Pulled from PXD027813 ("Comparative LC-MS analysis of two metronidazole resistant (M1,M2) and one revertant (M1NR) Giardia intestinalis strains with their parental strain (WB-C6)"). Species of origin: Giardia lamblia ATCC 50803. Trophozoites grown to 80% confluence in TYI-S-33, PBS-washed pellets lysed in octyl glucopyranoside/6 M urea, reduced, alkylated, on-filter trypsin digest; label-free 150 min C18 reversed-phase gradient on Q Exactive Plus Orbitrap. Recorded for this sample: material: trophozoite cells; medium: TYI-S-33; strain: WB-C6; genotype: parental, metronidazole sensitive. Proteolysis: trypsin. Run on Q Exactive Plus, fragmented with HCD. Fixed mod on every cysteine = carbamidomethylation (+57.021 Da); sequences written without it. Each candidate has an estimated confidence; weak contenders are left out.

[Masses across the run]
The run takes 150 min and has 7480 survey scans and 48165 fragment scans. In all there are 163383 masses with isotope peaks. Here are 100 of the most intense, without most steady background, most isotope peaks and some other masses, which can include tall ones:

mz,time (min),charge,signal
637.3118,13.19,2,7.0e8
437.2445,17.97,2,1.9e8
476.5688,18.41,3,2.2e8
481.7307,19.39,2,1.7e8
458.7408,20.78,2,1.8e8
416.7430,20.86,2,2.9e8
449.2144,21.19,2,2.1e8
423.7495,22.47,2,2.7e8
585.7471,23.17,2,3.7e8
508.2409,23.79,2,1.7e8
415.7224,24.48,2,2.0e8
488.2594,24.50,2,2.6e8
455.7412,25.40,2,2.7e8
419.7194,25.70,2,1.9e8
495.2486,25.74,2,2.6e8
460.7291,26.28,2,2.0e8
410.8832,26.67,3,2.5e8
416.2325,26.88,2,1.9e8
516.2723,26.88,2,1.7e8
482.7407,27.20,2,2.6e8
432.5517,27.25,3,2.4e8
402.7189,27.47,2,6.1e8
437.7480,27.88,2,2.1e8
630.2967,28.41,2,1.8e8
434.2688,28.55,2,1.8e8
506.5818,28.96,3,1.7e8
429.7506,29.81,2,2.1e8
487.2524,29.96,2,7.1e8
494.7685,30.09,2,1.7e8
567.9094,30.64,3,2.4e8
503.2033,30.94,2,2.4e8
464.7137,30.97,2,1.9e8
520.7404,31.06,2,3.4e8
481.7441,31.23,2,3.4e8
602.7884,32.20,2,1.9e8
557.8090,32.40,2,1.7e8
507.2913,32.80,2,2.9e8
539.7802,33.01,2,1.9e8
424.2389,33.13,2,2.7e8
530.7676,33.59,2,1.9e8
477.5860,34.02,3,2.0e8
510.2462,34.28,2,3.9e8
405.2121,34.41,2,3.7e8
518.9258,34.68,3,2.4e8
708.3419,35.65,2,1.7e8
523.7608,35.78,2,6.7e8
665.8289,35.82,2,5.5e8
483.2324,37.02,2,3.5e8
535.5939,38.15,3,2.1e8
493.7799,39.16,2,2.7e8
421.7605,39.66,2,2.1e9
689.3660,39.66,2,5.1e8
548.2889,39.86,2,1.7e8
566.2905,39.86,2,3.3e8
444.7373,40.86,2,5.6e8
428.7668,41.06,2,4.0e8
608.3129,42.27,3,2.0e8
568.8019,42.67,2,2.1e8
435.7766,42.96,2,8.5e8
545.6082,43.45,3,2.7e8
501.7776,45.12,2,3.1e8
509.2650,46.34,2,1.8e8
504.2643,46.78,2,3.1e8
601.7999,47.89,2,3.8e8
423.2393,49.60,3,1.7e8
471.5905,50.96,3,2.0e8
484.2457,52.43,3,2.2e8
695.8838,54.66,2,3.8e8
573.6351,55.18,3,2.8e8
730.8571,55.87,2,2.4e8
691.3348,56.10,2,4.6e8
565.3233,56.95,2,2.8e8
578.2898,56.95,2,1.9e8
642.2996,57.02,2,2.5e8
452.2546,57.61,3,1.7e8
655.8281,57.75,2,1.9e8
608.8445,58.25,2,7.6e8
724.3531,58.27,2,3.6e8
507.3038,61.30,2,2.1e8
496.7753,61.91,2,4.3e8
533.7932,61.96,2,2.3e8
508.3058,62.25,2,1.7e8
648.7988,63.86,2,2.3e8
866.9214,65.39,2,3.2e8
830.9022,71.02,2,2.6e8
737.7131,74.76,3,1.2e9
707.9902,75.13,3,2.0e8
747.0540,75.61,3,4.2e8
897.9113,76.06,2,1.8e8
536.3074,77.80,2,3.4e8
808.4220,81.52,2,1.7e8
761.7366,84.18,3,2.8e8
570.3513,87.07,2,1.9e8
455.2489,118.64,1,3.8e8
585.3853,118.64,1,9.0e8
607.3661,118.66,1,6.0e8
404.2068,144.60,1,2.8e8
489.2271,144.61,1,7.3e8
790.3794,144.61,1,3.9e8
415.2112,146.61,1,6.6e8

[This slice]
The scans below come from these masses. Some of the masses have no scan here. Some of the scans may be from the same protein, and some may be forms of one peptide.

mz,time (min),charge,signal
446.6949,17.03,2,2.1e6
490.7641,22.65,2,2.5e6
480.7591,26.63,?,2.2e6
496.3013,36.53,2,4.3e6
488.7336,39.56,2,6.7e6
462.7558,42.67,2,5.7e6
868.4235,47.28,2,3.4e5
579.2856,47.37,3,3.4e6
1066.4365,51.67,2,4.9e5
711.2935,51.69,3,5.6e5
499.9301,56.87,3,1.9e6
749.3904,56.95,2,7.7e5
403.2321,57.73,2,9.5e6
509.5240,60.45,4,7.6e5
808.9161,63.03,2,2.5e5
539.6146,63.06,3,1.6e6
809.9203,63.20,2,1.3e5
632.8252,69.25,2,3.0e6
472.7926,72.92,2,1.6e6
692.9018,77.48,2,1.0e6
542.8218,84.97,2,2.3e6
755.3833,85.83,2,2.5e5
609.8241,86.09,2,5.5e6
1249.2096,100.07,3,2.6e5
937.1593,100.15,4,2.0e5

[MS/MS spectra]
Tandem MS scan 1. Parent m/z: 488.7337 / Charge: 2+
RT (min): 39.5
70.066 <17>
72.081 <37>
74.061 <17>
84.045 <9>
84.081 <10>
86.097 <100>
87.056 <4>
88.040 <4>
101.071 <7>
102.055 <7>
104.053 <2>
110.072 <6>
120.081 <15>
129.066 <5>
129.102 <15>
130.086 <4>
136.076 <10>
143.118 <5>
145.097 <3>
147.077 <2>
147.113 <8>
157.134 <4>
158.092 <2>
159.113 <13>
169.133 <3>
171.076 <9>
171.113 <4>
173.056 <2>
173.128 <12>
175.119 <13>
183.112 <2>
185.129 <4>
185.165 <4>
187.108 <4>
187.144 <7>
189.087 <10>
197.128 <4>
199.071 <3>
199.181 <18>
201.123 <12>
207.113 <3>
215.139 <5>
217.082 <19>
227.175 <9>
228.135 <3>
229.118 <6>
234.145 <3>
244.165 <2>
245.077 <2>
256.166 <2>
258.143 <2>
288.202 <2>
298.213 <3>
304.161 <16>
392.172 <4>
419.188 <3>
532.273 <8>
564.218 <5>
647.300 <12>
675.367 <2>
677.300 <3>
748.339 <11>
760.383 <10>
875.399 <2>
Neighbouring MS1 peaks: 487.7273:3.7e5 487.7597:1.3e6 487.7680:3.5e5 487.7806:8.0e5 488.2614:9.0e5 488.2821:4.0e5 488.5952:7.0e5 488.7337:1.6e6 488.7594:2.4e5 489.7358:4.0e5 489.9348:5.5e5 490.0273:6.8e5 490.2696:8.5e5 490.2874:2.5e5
Labelled peaks:
y1	175.12
y2	304.16
y3	419.19
y4	532.27
y5	647.30
y6	760.38
b2	217.08
y1-NH3	158.09
b2-H2O	199.07
a1	74.06
a2	189.09
imm(E-H2O)	84.05
imm(L/I)	86.10
imm(D)	88.04
imm(E)	102.06
Interpretation: TDLDLDER, probability 99%
Protein: Uncharacterized protein (GL50803_0012218, D3KHQ9)

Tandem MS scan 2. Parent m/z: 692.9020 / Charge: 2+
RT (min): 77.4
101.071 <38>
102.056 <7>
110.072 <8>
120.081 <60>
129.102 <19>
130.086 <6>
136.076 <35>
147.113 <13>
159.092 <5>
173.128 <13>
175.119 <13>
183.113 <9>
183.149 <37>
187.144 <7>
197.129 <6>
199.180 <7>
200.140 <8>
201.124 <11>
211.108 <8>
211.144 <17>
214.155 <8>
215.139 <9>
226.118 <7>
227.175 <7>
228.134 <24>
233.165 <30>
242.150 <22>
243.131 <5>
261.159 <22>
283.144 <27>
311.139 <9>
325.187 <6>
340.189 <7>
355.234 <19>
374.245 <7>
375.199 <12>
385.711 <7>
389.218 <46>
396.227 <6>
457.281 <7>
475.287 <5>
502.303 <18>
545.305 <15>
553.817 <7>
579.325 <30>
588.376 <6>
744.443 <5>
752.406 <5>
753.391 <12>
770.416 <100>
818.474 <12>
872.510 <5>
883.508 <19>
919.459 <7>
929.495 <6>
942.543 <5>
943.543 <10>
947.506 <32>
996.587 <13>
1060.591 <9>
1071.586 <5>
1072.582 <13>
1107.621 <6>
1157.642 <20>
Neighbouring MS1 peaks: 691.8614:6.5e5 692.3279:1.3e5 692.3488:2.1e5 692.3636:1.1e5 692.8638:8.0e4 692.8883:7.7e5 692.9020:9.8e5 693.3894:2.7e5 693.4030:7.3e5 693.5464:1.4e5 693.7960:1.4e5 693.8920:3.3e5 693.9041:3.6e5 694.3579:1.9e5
Labelled peaks:
y1	147.11
y3	375.20
y5	545.31
y7	770.42
y7++	385.71
y8	883.51
y9	996.59
b2	261.16
b3	389.22
b4	502.30
y1-H2O	129.10
y1-NH3	130.09
y7-NH3	753.39
b10-NH3	1107.62
a2	233.17
internal LQL	355.23
internal LPQG	396.23
imm(Q)	101.07
imm(F)	120.08
Interpretation: FLQLLPQGINNK, probability 99%
Protein: Uncharacterized protein (GL50803_0012218, D3KHQ9)
Further peaks fit a co-eluting peptide: INPIETEINTLK, 2+, precursor 692.89. Ions: b2 228.13, b3 325.19, y4 475.29, y5 588.38, y8 947.51, y9 1060.59, y10 1157.64

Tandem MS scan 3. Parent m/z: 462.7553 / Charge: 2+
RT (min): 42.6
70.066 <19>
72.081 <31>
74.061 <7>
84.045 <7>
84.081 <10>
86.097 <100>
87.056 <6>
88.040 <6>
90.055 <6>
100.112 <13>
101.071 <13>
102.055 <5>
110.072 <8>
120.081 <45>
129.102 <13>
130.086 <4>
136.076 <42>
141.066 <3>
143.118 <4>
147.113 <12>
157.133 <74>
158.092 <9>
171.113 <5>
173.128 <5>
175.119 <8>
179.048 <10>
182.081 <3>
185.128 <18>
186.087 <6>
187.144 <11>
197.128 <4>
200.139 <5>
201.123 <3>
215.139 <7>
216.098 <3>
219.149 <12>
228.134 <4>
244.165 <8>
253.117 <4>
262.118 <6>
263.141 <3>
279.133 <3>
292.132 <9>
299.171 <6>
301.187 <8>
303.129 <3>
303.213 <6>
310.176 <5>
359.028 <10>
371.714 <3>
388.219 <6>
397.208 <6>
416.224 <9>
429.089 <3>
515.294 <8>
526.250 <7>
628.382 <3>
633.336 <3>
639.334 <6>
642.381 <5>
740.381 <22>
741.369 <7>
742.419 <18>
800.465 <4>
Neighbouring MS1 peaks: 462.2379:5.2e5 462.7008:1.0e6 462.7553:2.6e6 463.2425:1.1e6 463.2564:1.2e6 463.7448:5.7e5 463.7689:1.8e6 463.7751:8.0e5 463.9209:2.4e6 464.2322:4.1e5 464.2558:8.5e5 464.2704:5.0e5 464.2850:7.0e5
Labelled peaks:
y1	147.11
y2	310.18
y3	397.21
y4	526.25
y5	639.33
y6	740.38
b2	185.13
y1-H2O	129.10
y1-NH3	130.09
a2	157.13
internal IT-CO	187.14
internal IT-H2O	197.13
internal IT	215.14
imm(T)	74.06
imm(E-H2O)	84.05
imm(K-NH3)	84.08
imm(L/I)	86.10
imm(E)	102.06
imm(Y)	136.08
Interpretation: AITIESYK, probability 99%
Protein: Acid sphingomyelinase (GL50803_008360, A8BRU8)

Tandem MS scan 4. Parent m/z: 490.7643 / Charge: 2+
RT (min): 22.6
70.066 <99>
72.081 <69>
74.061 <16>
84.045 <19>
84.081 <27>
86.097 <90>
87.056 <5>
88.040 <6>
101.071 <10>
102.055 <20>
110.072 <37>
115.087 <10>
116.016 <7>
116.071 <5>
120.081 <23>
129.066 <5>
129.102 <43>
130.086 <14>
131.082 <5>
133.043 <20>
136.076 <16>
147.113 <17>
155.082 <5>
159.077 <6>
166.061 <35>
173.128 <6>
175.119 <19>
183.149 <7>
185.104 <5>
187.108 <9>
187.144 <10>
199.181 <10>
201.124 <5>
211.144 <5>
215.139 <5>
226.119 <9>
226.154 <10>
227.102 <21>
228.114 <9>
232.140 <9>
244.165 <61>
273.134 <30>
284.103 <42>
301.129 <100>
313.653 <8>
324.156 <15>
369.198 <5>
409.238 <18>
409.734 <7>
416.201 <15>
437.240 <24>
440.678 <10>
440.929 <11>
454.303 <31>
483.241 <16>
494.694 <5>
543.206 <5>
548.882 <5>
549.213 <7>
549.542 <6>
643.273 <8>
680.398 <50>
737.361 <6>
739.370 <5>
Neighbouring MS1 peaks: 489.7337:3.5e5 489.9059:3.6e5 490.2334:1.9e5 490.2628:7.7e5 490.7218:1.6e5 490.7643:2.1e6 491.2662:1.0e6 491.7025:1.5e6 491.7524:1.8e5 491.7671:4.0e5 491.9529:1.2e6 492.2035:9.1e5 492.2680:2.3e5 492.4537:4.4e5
Labelled peaks:
y1	147.11
y2	244.17
y4	454.30
y6	680.40
b2	301.13
b6	737.36
y1-H2O	129.10
y1-NH3	130.09
y2-H2O	226.15
a2	273.13
internal PL-CO	183.15
internal PL	211.14
internal PE	227.10
internal PEP	324.16
internal PEPL	437.24
imm(P)	70.07
imm(E-H2O)	84.05
imm(K-NH3)	84.08
imm(L/I)	86.10
imm(E)	102.06
imm(H)	110.07
imm(Y)	136.08
Interpretation: YHPEPLPK, probability 99%
Protein: Nitroreductase Fd-NR2 (GL50803_0022677, A8BCL1)

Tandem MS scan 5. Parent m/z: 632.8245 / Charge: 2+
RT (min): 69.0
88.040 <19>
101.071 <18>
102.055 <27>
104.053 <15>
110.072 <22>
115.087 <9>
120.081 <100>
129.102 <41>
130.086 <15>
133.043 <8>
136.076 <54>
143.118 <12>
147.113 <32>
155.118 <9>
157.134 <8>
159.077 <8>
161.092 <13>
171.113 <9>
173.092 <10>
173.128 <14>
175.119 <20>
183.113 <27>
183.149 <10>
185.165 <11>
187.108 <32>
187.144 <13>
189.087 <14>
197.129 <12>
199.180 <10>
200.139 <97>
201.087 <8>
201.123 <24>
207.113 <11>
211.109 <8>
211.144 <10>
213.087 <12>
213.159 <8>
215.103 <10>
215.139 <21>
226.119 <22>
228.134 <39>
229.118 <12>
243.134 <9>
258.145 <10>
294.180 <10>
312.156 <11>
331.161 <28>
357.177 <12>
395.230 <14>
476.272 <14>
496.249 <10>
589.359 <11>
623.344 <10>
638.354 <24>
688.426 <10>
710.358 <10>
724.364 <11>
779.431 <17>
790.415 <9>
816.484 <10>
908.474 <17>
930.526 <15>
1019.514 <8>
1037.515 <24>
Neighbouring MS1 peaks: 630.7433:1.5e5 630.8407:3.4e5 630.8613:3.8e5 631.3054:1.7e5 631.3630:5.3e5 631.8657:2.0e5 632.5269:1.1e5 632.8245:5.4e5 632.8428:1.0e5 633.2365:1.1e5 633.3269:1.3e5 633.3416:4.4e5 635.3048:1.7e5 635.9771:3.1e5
Labelled peaks:
y1	147.11
y2	294.18
y3	395.23
y5	623.34
y7	779.43
y8	908.47
y9	1037.52
b2	228.13
b3	357.18
y1-H2O	129.10
y1-NH3	130.09
b2-NH3	211.11
a2	200.14
imm(D)	88.04
imm(E)	102.06
imm(F)	120.08
Interpretation: NLEEGVDITFK, probability 99%
Protein: Nitroreductase Fd-NR2 (GL50803_0022677, A8BCL1)

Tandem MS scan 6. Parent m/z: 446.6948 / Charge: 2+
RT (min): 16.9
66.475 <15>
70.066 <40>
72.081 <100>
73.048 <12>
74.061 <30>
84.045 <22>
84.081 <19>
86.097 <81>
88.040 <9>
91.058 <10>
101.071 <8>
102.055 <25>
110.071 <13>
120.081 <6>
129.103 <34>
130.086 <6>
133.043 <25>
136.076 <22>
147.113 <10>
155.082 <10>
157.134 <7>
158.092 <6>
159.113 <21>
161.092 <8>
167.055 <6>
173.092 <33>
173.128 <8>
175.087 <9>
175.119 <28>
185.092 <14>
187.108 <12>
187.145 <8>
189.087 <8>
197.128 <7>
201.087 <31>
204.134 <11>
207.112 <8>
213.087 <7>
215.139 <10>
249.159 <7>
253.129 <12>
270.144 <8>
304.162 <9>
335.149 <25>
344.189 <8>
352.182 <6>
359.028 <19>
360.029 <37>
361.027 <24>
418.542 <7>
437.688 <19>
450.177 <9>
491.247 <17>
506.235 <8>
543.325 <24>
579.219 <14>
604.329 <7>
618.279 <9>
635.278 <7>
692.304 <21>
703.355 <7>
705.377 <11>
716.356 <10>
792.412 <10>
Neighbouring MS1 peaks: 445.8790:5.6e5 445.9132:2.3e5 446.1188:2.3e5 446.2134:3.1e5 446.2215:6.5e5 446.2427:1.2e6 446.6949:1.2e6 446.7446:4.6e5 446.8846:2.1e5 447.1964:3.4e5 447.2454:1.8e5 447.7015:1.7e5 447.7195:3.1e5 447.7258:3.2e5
Labelled peaks:
y1	175.12
y2	335.15
y3	450.18
y4	579.22
y5	692.30
b2	201.09
y1-NH3	158.09
a2	173.09
precursor-H2O++	437.69
imm(E-H2O)	84.05
imm(L/I)	86.10
imm(D)	88.04
imm(E)	102.06
imm(C(cam))	133.04
Interpretation: AELEDCR, probability 85%
Protein: Acid sphingomyelinase (GL50803_008360, A8BRU8)

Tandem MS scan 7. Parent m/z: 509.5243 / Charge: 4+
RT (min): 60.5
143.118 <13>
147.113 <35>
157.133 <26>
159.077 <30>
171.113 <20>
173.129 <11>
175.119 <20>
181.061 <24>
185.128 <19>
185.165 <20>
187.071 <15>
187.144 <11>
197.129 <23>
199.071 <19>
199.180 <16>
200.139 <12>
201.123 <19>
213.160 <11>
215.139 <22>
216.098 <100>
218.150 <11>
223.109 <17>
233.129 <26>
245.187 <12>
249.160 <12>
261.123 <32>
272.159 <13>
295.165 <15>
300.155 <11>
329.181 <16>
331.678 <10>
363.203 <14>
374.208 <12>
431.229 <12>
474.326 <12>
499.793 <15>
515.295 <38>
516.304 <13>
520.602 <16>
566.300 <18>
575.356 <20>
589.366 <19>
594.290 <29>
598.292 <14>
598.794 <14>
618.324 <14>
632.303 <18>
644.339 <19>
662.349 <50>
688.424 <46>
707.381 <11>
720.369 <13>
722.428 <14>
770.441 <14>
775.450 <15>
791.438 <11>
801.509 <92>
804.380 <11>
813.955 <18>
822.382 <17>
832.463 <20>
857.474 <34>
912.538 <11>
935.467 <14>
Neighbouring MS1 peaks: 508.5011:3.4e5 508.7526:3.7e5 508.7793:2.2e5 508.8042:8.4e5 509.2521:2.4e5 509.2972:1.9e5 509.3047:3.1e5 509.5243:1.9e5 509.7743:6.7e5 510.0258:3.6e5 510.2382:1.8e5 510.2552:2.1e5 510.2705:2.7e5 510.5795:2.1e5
Labelled peaks:
y1	175.12
y5	575.36
y6	722.43
y13++	770.44
y14++	813.96
y15++	857.47
a2	223.11
Interpretation: YSASSSNIRPLHFTVLSR, probability 75%
Protein: Nitroreductase Fd-NR2 (GL50803_0022677, A8BCL1), if the peptide is right

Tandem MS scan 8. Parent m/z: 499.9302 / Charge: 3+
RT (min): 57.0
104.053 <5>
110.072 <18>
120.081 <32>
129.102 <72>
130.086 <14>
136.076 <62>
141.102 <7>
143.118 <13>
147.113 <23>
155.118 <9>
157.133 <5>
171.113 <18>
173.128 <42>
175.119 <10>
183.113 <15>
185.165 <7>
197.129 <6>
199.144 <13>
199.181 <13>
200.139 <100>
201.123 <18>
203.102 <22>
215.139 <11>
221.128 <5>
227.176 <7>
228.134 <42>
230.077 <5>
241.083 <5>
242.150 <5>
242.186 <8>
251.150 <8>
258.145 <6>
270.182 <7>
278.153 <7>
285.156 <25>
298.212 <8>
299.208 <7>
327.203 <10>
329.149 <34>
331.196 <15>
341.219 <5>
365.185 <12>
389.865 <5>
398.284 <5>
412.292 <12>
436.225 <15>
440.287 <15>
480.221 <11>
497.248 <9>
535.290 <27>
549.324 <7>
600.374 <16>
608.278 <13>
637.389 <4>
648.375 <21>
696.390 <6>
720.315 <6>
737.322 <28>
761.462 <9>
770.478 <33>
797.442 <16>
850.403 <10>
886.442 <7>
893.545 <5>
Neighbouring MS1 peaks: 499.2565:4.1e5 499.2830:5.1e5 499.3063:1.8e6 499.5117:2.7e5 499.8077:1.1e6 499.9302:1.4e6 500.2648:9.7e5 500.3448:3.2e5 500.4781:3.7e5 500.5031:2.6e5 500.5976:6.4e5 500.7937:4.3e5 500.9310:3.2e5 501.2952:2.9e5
Labelled peaks:
y1	147.11
y2	278.15
y3	365.19
y4	436.23
y5	535.29
y6	648.38
y7	761.46
b2	251.15
b4	480.22
b5	608.28
b6	737.32
b7	850.40
y1-H2O	129.10
y1-NH3	130.09
internal VAS	258.15
imm(M)	104.05
imm(H)	110.07
Interpretation: HLNDQELIVASMK, probability 99%
Protein: Acid sphingomyelinase (GL50803_008360, A8BRU8)

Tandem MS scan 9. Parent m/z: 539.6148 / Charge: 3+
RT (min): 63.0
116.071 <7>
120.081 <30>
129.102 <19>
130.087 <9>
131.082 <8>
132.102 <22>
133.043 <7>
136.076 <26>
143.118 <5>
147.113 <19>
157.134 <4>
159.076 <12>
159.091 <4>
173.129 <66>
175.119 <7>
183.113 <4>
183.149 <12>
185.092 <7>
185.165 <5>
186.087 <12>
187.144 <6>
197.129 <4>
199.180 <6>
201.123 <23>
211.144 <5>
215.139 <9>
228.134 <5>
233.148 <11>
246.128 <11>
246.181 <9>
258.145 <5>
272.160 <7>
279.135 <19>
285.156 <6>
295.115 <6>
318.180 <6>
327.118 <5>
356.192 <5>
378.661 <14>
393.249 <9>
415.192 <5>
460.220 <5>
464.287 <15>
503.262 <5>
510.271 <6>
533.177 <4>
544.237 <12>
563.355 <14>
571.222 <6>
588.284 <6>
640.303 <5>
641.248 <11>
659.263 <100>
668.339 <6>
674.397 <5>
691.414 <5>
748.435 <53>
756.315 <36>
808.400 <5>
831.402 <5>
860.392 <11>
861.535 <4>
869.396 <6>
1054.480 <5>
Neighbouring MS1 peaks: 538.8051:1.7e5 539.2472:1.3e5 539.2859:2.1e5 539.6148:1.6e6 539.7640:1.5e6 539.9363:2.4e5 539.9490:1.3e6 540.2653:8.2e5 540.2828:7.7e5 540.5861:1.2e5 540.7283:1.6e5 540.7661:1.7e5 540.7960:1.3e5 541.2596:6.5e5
Labelled peaks:
y1	147.11
y2	246.18
y3	393.25
y3++	197.13
y4	464.29
y5	563.36
y6	691.41
y7	748.44
b3	415.19
b4	544.24
b5	659.26
b6	756.32
b6++	378.66
b7	869.40
b9	1054.48
y1-H2O	129.10
y1-NH3	130.09
b5-H2O	641.25
internal PL-CO	183.15
internal GQ	186.09
internal PL	211.14
internal QV	228.13
internal GQV	285.16
internal VAF	318.18
internal GQVA	356.19
imm(F)	120.08
Interpretation: REEEDPLGQVAFVK, probability 99%
Protein: Acid sphingomyelinase (GL50803_008360, A8BRU8)

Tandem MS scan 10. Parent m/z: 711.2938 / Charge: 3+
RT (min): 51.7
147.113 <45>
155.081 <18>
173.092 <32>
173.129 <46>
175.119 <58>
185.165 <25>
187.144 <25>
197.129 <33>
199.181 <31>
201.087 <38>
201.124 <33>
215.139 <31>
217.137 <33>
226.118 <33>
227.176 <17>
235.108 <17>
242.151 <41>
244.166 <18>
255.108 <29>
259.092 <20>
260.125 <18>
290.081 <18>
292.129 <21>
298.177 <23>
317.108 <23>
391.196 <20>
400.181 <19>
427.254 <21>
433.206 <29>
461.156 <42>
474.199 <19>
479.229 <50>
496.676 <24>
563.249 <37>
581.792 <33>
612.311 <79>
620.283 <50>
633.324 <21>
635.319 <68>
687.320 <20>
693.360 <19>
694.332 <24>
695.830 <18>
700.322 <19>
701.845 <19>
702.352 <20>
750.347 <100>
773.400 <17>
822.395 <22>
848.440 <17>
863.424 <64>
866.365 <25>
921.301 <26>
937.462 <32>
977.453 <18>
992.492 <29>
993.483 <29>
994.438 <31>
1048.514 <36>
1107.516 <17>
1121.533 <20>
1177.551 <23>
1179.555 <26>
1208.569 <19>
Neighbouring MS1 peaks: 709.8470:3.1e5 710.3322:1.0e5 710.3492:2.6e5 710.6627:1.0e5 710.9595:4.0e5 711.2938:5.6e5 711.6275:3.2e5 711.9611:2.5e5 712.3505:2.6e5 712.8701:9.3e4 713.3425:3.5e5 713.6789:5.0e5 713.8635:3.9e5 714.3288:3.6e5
Labelled peaks:
y1	147.11
y4	479.23
y6	635.32
y7	750.35
y8	863.42
b2	290.08
y2-NH3	201.12
b8-H2O	921.30
Interpretation: CETCDTATAEEIDGVCTAK via the M+1 peak, probability 90%
Protein: High cysteine membrane protein EGF-like (GL50803_00137727, A8BNN0)

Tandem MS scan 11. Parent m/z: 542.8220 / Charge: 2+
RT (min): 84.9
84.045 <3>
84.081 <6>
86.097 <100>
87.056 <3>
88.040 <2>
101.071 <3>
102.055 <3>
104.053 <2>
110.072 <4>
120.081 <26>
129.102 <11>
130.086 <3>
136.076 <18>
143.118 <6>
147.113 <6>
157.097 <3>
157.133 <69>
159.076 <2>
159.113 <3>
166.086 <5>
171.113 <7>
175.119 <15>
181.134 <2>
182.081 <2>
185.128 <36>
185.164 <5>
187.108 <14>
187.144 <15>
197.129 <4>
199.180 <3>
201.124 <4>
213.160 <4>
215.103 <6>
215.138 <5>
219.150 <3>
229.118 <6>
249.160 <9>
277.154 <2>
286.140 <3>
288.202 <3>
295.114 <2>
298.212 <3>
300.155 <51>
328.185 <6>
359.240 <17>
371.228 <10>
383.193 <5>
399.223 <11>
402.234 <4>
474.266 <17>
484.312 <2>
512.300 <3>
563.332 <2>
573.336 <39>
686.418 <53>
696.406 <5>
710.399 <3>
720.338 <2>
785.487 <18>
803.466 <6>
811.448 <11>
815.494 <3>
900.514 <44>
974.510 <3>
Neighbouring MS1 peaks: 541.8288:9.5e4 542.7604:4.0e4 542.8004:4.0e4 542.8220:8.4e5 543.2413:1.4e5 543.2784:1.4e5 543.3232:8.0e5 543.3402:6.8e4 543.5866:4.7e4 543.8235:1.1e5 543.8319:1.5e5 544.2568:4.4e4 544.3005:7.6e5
Labelled peaks:
y1	175.12
y2	288.20
y3	359.24
y4	474.27
y5	573.34
y6	686.42
y7	785.49
y8	900.51
b2	185.13
b3	300.16
b4	399.22
a2	157.13
a4	371.23
internal VL-CO	185.16
internal DV-CO	187.11
internal LD-CO	201.12
internal VL	213.16
internal DV	215.10
internal LD	229.12
internal VDA	286.14
internal LDV	328.19
imm(L/I)	86.10
imm(D)	88.04
Interpretation: ALDVLVDALR, probability 99%
Protein: Acid sphingomyelinase (GL50803_008360, A8BRU8)

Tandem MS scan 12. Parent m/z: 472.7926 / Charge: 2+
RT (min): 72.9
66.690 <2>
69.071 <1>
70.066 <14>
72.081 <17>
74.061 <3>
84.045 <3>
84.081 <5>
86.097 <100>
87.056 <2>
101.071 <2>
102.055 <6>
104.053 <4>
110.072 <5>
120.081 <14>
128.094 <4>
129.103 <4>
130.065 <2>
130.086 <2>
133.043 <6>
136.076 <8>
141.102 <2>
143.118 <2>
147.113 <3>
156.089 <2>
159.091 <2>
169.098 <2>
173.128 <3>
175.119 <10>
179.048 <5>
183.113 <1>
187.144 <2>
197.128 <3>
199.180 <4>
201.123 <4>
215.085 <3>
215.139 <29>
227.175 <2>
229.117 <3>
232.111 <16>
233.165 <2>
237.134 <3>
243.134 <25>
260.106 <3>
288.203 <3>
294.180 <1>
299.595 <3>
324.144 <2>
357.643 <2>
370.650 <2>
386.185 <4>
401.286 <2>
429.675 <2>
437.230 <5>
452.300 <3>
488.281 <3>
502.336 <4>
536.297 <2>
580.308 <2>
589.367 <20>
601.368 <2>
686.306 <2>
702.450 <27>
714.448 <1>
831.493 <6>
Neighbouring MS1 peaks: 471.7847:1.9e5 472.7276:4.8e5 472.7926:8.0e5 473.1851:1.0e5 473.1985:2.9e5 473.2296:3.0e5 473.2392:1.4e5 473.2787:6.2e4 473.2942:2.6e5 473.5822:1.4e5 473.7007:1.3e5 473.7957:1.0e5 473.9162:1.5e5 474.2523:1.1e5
Labelled peaks:
y1	175.12
y2	288.20
y3	401.29
y4	502.34
y5	589.37
y6	702.45
y7	831.49
b2	243.13
a2	215.14
internal IS-CO	173.13
internal IS-H2O	183.11
internal LL-CO	199.18
internal IS	201.12
internal LL	227.18
imm(T)	74.06
imm(E-H2O)	84.05
imm(L/I)	86.10
imm(E)	102.06
Interpretation: LEISTLLR, probability 99%
Protein: Uncharacterized protein (GL50803_0012218, D3KHQ9)

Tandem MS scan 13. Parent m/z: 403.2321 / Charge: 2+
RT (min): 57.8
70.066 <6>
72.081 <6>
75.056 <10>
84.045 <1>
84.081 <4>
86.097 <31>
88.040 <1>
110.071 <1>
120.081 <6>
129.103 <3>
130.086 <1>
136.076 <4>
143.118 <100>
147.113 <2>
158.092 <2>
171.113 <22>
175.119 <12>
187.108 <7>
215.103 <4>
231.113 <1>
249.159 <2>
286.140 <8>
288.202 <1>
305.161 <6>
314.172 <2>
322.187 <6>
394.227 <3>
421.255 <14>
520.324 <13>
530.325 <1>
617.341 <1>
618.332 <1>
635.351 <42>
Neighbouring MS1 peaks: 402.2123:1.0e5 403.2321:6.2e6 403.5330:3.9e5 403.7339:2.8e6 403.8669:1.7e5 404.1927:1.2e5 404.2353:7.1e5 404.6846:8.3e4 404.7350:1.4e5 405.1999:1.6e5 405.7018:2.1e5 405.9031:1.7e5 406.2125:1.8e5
Labelled peaks:
y1	175.12
y2	322.19
y3	421.26
y4	520.32
y5	635.35
b2	171.11
b3	286.14
y1-NH3	158.09
y2-NH3	305.16
y5-H2O	617.34
a2	143.12
precursor-H2O++	394.23
internal DV-CO	187.11
internal DV	215.10
internal DVV	314.17
imm(V)	72.08
imm(L/I)	86.10
imm(D)	88.04
imm(F)	120.08
Interpretation: GIDVVFR, probability 99%
Protein: Nitroreductase Fd-NR2 (GL50803_0022677, A8BCL1)

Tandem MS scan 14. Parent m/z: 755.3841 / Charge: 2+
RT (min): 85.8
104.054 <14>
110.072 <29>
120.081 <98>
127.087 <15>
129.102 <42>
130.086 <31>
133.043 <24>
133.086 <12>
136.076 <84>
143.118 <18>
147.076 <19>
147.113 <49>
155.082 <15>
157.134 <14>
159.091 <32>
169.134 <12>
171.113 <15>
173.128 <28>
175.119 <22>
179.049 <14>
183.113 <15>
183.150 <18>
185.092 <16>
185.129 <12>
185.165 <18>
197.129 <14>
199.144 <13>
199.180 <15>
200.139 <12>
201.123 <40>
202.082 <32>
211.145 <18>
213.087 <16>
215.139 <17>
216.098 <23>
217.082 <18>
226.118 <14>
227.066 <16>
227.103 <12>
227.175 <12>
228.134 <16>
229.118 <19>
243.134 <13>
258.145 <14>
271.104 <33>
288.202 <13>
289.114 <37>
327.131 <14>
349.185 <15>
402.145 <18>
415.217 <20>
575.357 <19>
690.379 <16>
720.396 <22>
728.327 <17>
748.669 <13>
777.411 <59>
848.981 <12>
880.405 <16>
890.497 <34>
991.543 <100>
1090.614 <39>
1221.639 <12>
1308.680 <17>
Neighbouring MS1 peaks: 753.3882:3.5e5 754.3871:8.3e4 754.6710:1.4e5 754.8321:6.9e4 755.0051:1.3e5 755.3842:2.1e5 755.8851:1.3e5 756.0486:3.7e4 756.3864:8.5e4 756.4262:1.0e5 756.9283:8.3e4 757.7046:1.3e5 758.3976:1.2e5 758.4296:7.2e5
Labelled peaks:
y1	175.12
y3	349.19
y5	575.36
y6	690.38
y7	777.41
y8	890.50
y9	991.54
y10	1090.61
y11	1221.64
y12	1308.68
b2	202.08
b3	289.11
b3-H2O	271.10
b4-H2O	402.15
imm(M)	104.05
Interpretation: SNSMVTLSDIISSR, probability 99%
Protein: Protein phosphatase 2A regulary subunit B (GL50803_0017157, A8BSD2)

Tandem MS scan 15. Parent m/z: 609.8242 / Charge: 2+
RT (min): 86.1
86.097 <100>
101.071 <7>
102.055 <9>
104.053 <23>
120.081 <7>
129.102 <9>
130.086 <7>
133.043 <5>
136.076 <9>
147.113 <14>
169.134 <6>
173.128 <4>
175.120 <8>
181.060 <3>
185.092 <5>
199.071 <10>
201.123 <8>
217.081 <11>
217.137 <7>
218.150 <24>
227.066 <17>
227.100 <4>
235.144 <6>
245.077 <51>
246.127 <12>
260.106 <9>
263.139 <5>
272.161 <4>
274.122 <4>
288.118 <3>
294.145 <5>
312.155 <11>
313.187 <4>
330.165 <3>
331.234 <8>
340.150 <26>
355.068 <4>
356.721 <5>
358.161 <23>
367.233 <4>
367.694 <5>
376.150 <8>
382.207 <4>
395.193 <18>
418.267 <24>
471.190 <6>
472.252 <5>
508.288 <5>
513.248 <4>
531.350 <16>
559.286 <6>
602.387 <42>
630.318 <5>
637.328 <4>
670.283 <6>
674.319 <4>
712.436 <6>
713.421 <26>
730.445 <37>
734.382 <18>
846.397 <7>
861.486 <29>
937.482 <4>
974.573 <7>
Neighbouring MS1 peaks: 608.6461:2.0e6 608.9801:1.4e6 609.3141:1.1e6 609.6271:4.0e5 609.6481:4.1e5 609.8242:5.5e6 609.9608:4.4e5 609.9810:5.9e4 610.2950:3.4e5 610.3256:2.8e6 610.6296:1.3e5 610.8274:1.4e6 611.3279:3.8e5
Labelled peaks:
y1	147.11
y2	218.15
y3	331.23
y4	418.27
y5	531.35
y6	602.39
y7	730.45
y8	861.49
y9	974.57
b2	245.08
b3	358.16
y1-H2O	129.10
y1-NH3	130.09
y2-NH3	201.12
y7-H2O	712.44
y7-NH3	713.42
y7-H2O++	356.72
b2-H2O	227.07
b3-H2O	340.15
b4-H2O	471.19
b6-H2O	670.28
a1	102.06
a2	217.08
a3	330.17
internal MQ	260.11
internal ALS	272.16
internal QAL	313.19
imm(L/I)	86.10
imm(Q)	101.07
imm(M)	104.05
Interpretation: EDLMQALSIAK, probability 99%
Protein: Nitroreductase Fd-NR2 (GL50803_0022677, A8BCL1)

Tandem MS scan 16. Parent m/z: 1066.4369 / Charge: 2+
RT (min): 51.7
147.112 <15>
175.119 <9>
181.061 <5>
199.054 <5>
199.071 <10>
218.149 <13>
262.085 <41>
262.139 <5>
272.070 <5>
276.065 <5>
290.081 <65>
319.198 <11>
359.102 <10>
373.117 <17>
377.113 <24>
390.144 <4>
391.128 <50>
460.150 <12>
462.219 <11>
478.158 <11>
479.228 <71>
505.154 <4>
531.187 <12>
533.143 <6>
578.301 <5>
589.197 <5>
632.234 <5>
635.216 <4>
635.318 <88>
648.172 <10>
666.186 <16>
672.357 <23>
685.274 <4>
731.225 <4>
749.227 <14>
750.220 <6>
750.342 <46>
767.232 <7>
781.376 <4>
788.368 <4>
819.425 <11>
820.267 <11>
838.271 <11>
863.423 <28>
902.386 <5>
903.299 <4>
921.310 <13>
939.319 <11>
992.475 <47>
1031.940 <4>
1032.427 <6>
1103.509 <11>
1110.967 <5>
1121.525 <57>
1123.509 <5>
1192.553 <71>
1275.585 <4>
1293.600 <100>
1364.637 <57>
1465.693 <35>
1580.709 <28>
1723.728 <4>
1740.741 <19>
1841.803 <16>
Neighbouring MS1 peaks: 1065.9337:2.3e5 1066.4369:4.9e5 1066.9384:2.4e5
Labelled peaks:
y1	147.11
y2	218.15
y3	319.20
y4	479.23
y5	578.30
y6	635.32
y7	750.34
y8	863.42
y9	992.48
y11	1192.55
y12	1293.60
y13	1364.64
y14	1465.69
y15	1580.71
y16	1740.74
y17	1841.80
b2	290.08
b3	391.13
b5	666.19
b6	767.23
b7	838.27
b8	939.32
y10-H2O	1103.51
y12-H2O	1275.59
y16-NH3	1723.73
b2-H2O	272.07
b3-H2O	373.12
b4-H2O	533.14
b5-H2O	648.17
b6-H2O	749.23
b7-H2O	820.27
b8-H2O	921.31
a2	262.09
internal CD	276.07
internal TCD-H2O	359.10
internal TCD	377.11
internal TCDT	478.16
Interpretation: CETCDTATAEEIDGVCTAK via the M+1 peak, probability 99%
Protein: High cysteine membrane protein EGF-like (GL50803_00137727, A8BNN0)

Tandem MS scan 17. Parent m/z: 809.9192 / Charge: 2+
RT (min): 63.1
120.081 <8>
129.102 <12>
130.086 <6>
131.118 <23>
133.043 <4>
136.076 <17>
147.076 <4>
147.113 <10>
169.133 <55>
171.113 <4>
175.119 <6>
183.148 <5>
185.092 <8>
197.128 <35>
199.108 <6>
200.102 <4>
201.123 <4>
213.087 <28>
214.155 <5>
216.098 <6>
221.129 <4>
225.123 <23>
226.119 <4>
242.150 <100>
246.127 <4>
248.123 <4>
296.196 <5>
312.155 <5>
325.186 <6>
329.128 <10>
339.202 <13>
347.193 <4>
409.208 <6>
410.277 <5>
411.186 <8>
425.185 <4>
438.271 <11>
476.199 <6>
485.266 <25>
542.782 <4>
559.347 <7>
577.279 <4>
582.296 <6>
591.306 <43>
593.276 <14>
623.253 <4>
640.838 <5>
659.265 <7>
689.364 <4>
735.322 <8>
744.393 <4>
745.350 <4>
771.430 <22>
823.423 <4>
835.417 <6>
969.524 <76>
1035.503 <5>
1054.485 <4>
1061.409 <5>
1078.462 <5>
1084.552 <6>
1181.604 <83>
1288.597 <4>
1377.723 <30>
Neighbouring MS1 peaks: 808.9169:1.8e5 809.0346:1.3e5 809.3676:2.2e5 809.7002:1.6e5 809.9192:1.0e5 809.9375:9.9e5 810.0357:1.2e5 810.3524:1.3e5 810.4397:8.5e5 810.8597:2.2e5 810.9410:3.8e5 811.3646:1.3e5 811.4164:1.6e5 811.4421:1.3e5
Labelled peaks:
y1	147.11
b5	659.27
b9	1054.49
b10++	577.28
y1-H2O	129.10
y1-NH3	130.09
imm(F)	120.08
Interpretation: REEEDPLGQVAFVK via the M+2 peak, probability 40%
Protein: Acid sphingomyelinase (GL50803_008360, A8BRU8), if the peptide is right

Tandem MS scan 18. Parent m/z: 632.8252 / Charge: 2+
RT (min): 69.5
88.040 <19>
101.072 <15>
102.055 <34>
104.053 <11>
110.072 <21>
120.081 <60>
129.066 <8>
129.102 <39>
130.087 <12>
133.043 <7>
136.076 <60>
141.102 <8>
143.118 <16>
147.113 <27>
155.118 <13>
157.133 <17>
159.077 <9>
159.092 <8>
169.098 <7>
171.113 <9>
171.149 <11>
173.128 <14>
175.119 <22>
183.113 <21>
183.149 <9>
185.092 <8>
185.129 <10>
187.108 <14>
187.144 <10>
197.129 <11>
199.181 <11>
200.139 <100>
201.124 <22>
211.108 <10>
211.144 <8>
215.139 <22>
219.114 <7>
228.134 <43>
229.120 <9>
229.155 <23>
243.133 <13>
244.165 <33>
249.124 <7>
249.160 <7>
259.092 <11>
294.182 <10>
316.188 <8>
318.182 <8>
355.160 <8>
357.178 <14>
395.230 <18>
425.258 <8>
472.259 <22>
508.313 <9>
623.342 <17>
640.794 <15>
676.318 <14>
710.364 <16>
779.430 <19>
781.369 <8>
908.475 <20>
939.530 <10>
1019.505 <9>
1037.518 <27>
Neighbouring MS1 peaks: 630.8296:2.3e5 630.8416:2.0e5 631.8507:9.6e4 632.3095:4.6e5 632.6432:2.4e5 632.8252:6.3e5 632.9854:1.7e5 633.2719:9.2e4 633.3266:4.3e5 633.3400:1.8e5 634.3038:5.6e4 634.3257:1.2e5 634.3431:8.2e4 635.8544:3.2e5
Same precursor as scan 5. Recurring here: that scan's b3, y1, y2, y3, y5, y7, y8 and y9.
Labelled peaks:
y1	147.11
y2	294.18
y3	395.23
y4	508.31
y5	623.34
y7	779.43
y8	908.48
y9	1037.52
b2	228.13
b3	357.18
y1-H2O	129.10
y1-NH3	130.09
y9-H2O	1019.51
b2-NH3	211.11
a2	200.14
imm(D)	88.04
imm(E)	102.06
imm(F)	120.08
Interpretation: NLEEGVDITFK, probability 99%
Protein: Nitroreductase Fd-NR2 (GL50803_0022677, A8BCL1)

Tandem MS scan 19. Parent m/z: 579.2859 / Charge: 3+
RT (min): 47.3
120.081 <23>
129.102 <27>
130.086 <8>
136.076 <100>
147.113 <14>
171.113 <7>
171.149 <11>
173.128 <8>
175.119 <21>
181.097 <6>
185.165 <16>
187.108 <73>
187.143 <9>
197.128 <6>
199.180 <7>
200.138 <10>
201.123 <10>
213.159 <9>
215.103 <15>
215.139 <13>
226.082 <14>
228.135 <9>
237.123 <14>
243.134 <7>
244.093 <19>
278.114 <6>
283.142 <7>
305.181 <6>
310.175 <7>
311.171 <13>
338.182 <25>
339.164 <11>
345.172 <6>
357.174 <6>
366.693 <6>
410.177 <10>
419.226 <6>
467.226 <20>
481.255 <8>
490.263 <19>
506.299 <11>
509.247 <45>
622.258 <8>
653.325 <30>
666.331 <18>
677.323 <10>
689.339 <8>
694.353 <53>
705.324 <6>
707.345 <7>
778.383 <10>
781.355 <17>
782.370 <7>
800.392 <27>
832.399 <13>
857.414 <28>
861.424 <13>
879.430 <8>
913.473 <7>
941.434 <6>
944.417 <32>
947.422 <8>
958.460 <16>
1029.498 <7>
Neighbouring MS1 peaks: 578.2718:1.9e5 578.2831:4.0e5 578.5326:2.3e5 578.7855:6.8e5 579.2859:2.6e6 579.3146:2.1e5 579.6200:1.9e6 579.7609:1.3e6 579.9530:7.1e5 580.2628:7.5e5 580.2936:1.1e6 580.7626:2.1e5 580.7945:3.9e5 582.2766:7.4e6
Labelled peaks:
y1	175.12
y2	338.18
y3	467.23
y5	694.35
y6	857.41
y7	958.46
y8	1029.50
b4	410.18
b5	509.25
b7	707.35
b8	778.38
b9	879.43
y5-NH3	677.32
y5-NH3++	339.16
y7-NH3	941.43
b7-H2O	689.34
b7-H2O++	345.17
b9-H2O	861.42
internal VP	197.13
internal NL-CO	200.14
internal LE-CO	215.14
internal NL	228.14
internal LE	243.13
internal YN	278.11
internal NVP	311.17
internal NLE	357.17
imm(Y)	136.08
Interpretation: TGHNVPTATYNLEYR, probability 99%
Protein: Acid sphingomyelinase (GL50803_008360, A8BRU8)

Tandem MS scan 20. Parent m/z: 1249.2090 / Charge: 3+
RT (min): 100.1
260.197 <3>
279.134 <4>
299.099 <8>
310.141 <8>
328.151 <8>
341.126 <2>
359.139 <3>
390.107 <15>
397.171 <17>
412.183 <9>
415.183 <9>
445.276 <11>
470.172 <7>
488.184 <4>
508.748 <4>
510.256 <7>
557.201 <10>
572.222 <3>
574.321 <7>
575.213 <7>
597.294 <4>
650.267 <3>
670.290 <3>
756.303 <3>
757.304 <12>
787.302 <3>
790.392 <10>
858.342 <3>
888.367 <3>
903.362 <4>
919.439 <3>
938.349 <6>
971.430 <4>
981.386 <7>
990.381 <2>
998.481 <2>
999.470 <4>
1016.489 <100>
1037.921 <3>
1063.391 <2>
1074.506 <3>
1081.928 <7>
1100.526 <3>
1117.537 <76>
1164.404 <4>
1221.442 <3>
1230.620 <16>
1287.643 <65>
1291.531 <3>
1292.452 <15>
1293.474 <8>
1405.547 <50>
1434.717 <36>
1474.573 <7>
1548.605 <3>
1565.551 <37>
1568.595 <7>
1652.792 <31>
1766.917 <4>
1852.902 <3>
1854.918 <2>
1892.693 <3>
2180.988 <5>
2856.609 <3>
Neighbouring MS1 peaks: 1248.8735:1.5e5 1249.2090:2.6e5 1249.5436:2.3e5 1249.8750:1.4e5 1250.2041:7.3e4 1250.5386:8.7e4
Labelled peaks:
y2	260.20
y4	445.28
y5	574.32
y7	790.39
y8	919.44
y9	1016.49
y9++	508.75
y10	1117.54
y11	1230.62
y12	1287.64
y13	1434.72
y15	1652.79
y17	1852.90
b3	390.11
b5	650.27
b9	1164.40
b11	1292.45
b12	1405.55
b17++	990.38
y9-H2O	998.48
y9-NH3	999.47
b16-NH3++	938.35
b18-H2O++	1037.92
b19-NH3++	1081.93
internal PTE-H2O	310.14
internal PTE	328.15
internal CPT-H2O	341.13
internal CPT	359.14
internal PTES	415.18
internal CPTE	488.18
internal PESEE	572.22
Interpretation: DNCIFCGHCGAICPTESISMFGITPESEENAIK via the M+1 peak, probability 99%
Protein: Nitroreductase Fd-NR2 (GL50803_0022677, A8BCL1)

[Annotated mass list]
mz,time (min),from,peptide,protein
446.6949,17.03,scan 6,AELEDCR,Acid sphingomyelinase (A8BRU8)
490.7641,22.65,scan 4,YHPEPLPK,Nitroreductase Fd-NR2 (A8BCL1)
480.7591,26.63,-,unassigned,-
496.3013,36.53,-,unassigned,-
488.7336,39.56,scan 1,TDLDLDER,Uncharacterized protein (D3KHQ9)
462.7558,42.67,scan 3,AITIESYK,Acid sphingomyelinase (A8BRU8)
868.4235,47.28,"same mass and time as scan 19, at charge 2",TGHNVPTATYNLEYR,Acid sphingomyelinase (A8BRU8)
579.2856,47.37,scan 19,TGHNVPTATYNLEYR,Acid sphingomyelinase (A8BRU8)
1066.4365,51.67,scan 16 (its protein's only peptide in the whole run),CETCDTATAEEIDGVCTAK via the M+1 peak,High cysteine membrane protein EGF-like (A8BNN0) (rests on one peptide)
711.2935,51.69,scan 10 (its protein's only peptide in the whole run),CETCDTATAEEIDGVCTAK via the M+1 peak,High cysteine membrane protein EGF-like (A8BNN0) (rests on one peptide)
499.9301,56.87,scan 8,HLNDQELIVASMK,Acid sphingomyelinase (A8BRU8)
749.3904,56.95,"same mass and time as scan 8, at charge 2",HLNDQELIVASMK,Acid sphingomyelinase (A8BRU8)
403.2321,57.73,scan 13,GIDVVFR,Nitroreductase Fd-NR2 (A8BCL1)
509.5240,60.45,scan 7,YSASSSNIRPLHFTVLSR (uncertain),"Nitroreductase Fd-NR2 (A8BCL1), if the peptide is right"
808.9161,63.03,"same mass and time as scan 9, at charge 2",REEEDPLGQVAFVK,Acid sphingomyelinase (A8BRU8)
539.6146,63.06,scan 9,REEEDPLGQVAFVK,Acid sphingomyelinase (A8BRU8)
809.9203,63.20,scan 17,REEEDPLGQVAFVK via the M+2 peak (only a guess),"Acid sphingomyelinase (A8BRU8), if the peptide is right"
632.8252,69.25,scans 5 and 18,NLEEGVDITFK,Nitroreductase Fd-NR2 (A8BCL1)
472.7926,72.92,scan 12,LEISTLLR,Uncharacterized protein (D3KHQ9)
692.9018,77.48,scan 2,FLQLLPQGINNK,Uncharacterized protein (D3KHQ9)
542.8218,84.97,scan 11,ALDVLVDALR,Acid sphingomyelinase (A8BRU8)
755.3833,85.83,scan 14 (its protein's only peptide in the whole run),SNSMVTLSDIISSR,Protein phosphatase 2A regulary subunit B (A8BSD2) (rests on one peptide)
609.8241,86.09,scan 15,EDLMQALSIAK,Nitroreductase Fd-NR2 (A8BCL1)
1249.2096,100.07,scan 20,DNCIFCGHCGAICPTESISMFGITPESEENAIK via the M+1 peak,Nitroreductase Fd-NR2 (A8BCL1)
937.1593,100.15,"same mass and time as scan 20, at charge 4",DNCIFCGHCGAICPTESISMFGITPESEENAIK via the M+1 peak,Nitroreductase Fd-NR2 (A8BCL1)

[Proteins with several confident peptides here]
- Scans 1, 2 and 12: 3 peptides of Uncharacterized protein (GL50803_0012218, D3KHQ9). These scans cover residues 31-38, 318-325 and 336-347 of its 555 residues.
- Scans 3, 6, 8, 9, 11 and 19: 6 peptides of Acid sphingomyelinase (GL50803_008360, A8BRU8). These scans cover residues 64-73, 192-212, 339-353, 365-377 and 425-432 of its 439 residues. Scan 17 may belong here too.
- Scans 4, 5, 13, 15, 18 and 20: 5 peptides of Nitroreductase Fd-NR2 (GL50803_0022677, A8BCL1). These scans cover residues 43-75, 93-111, 159-165 and 254-264 of its 264 residues. Scan 7 may belong here too.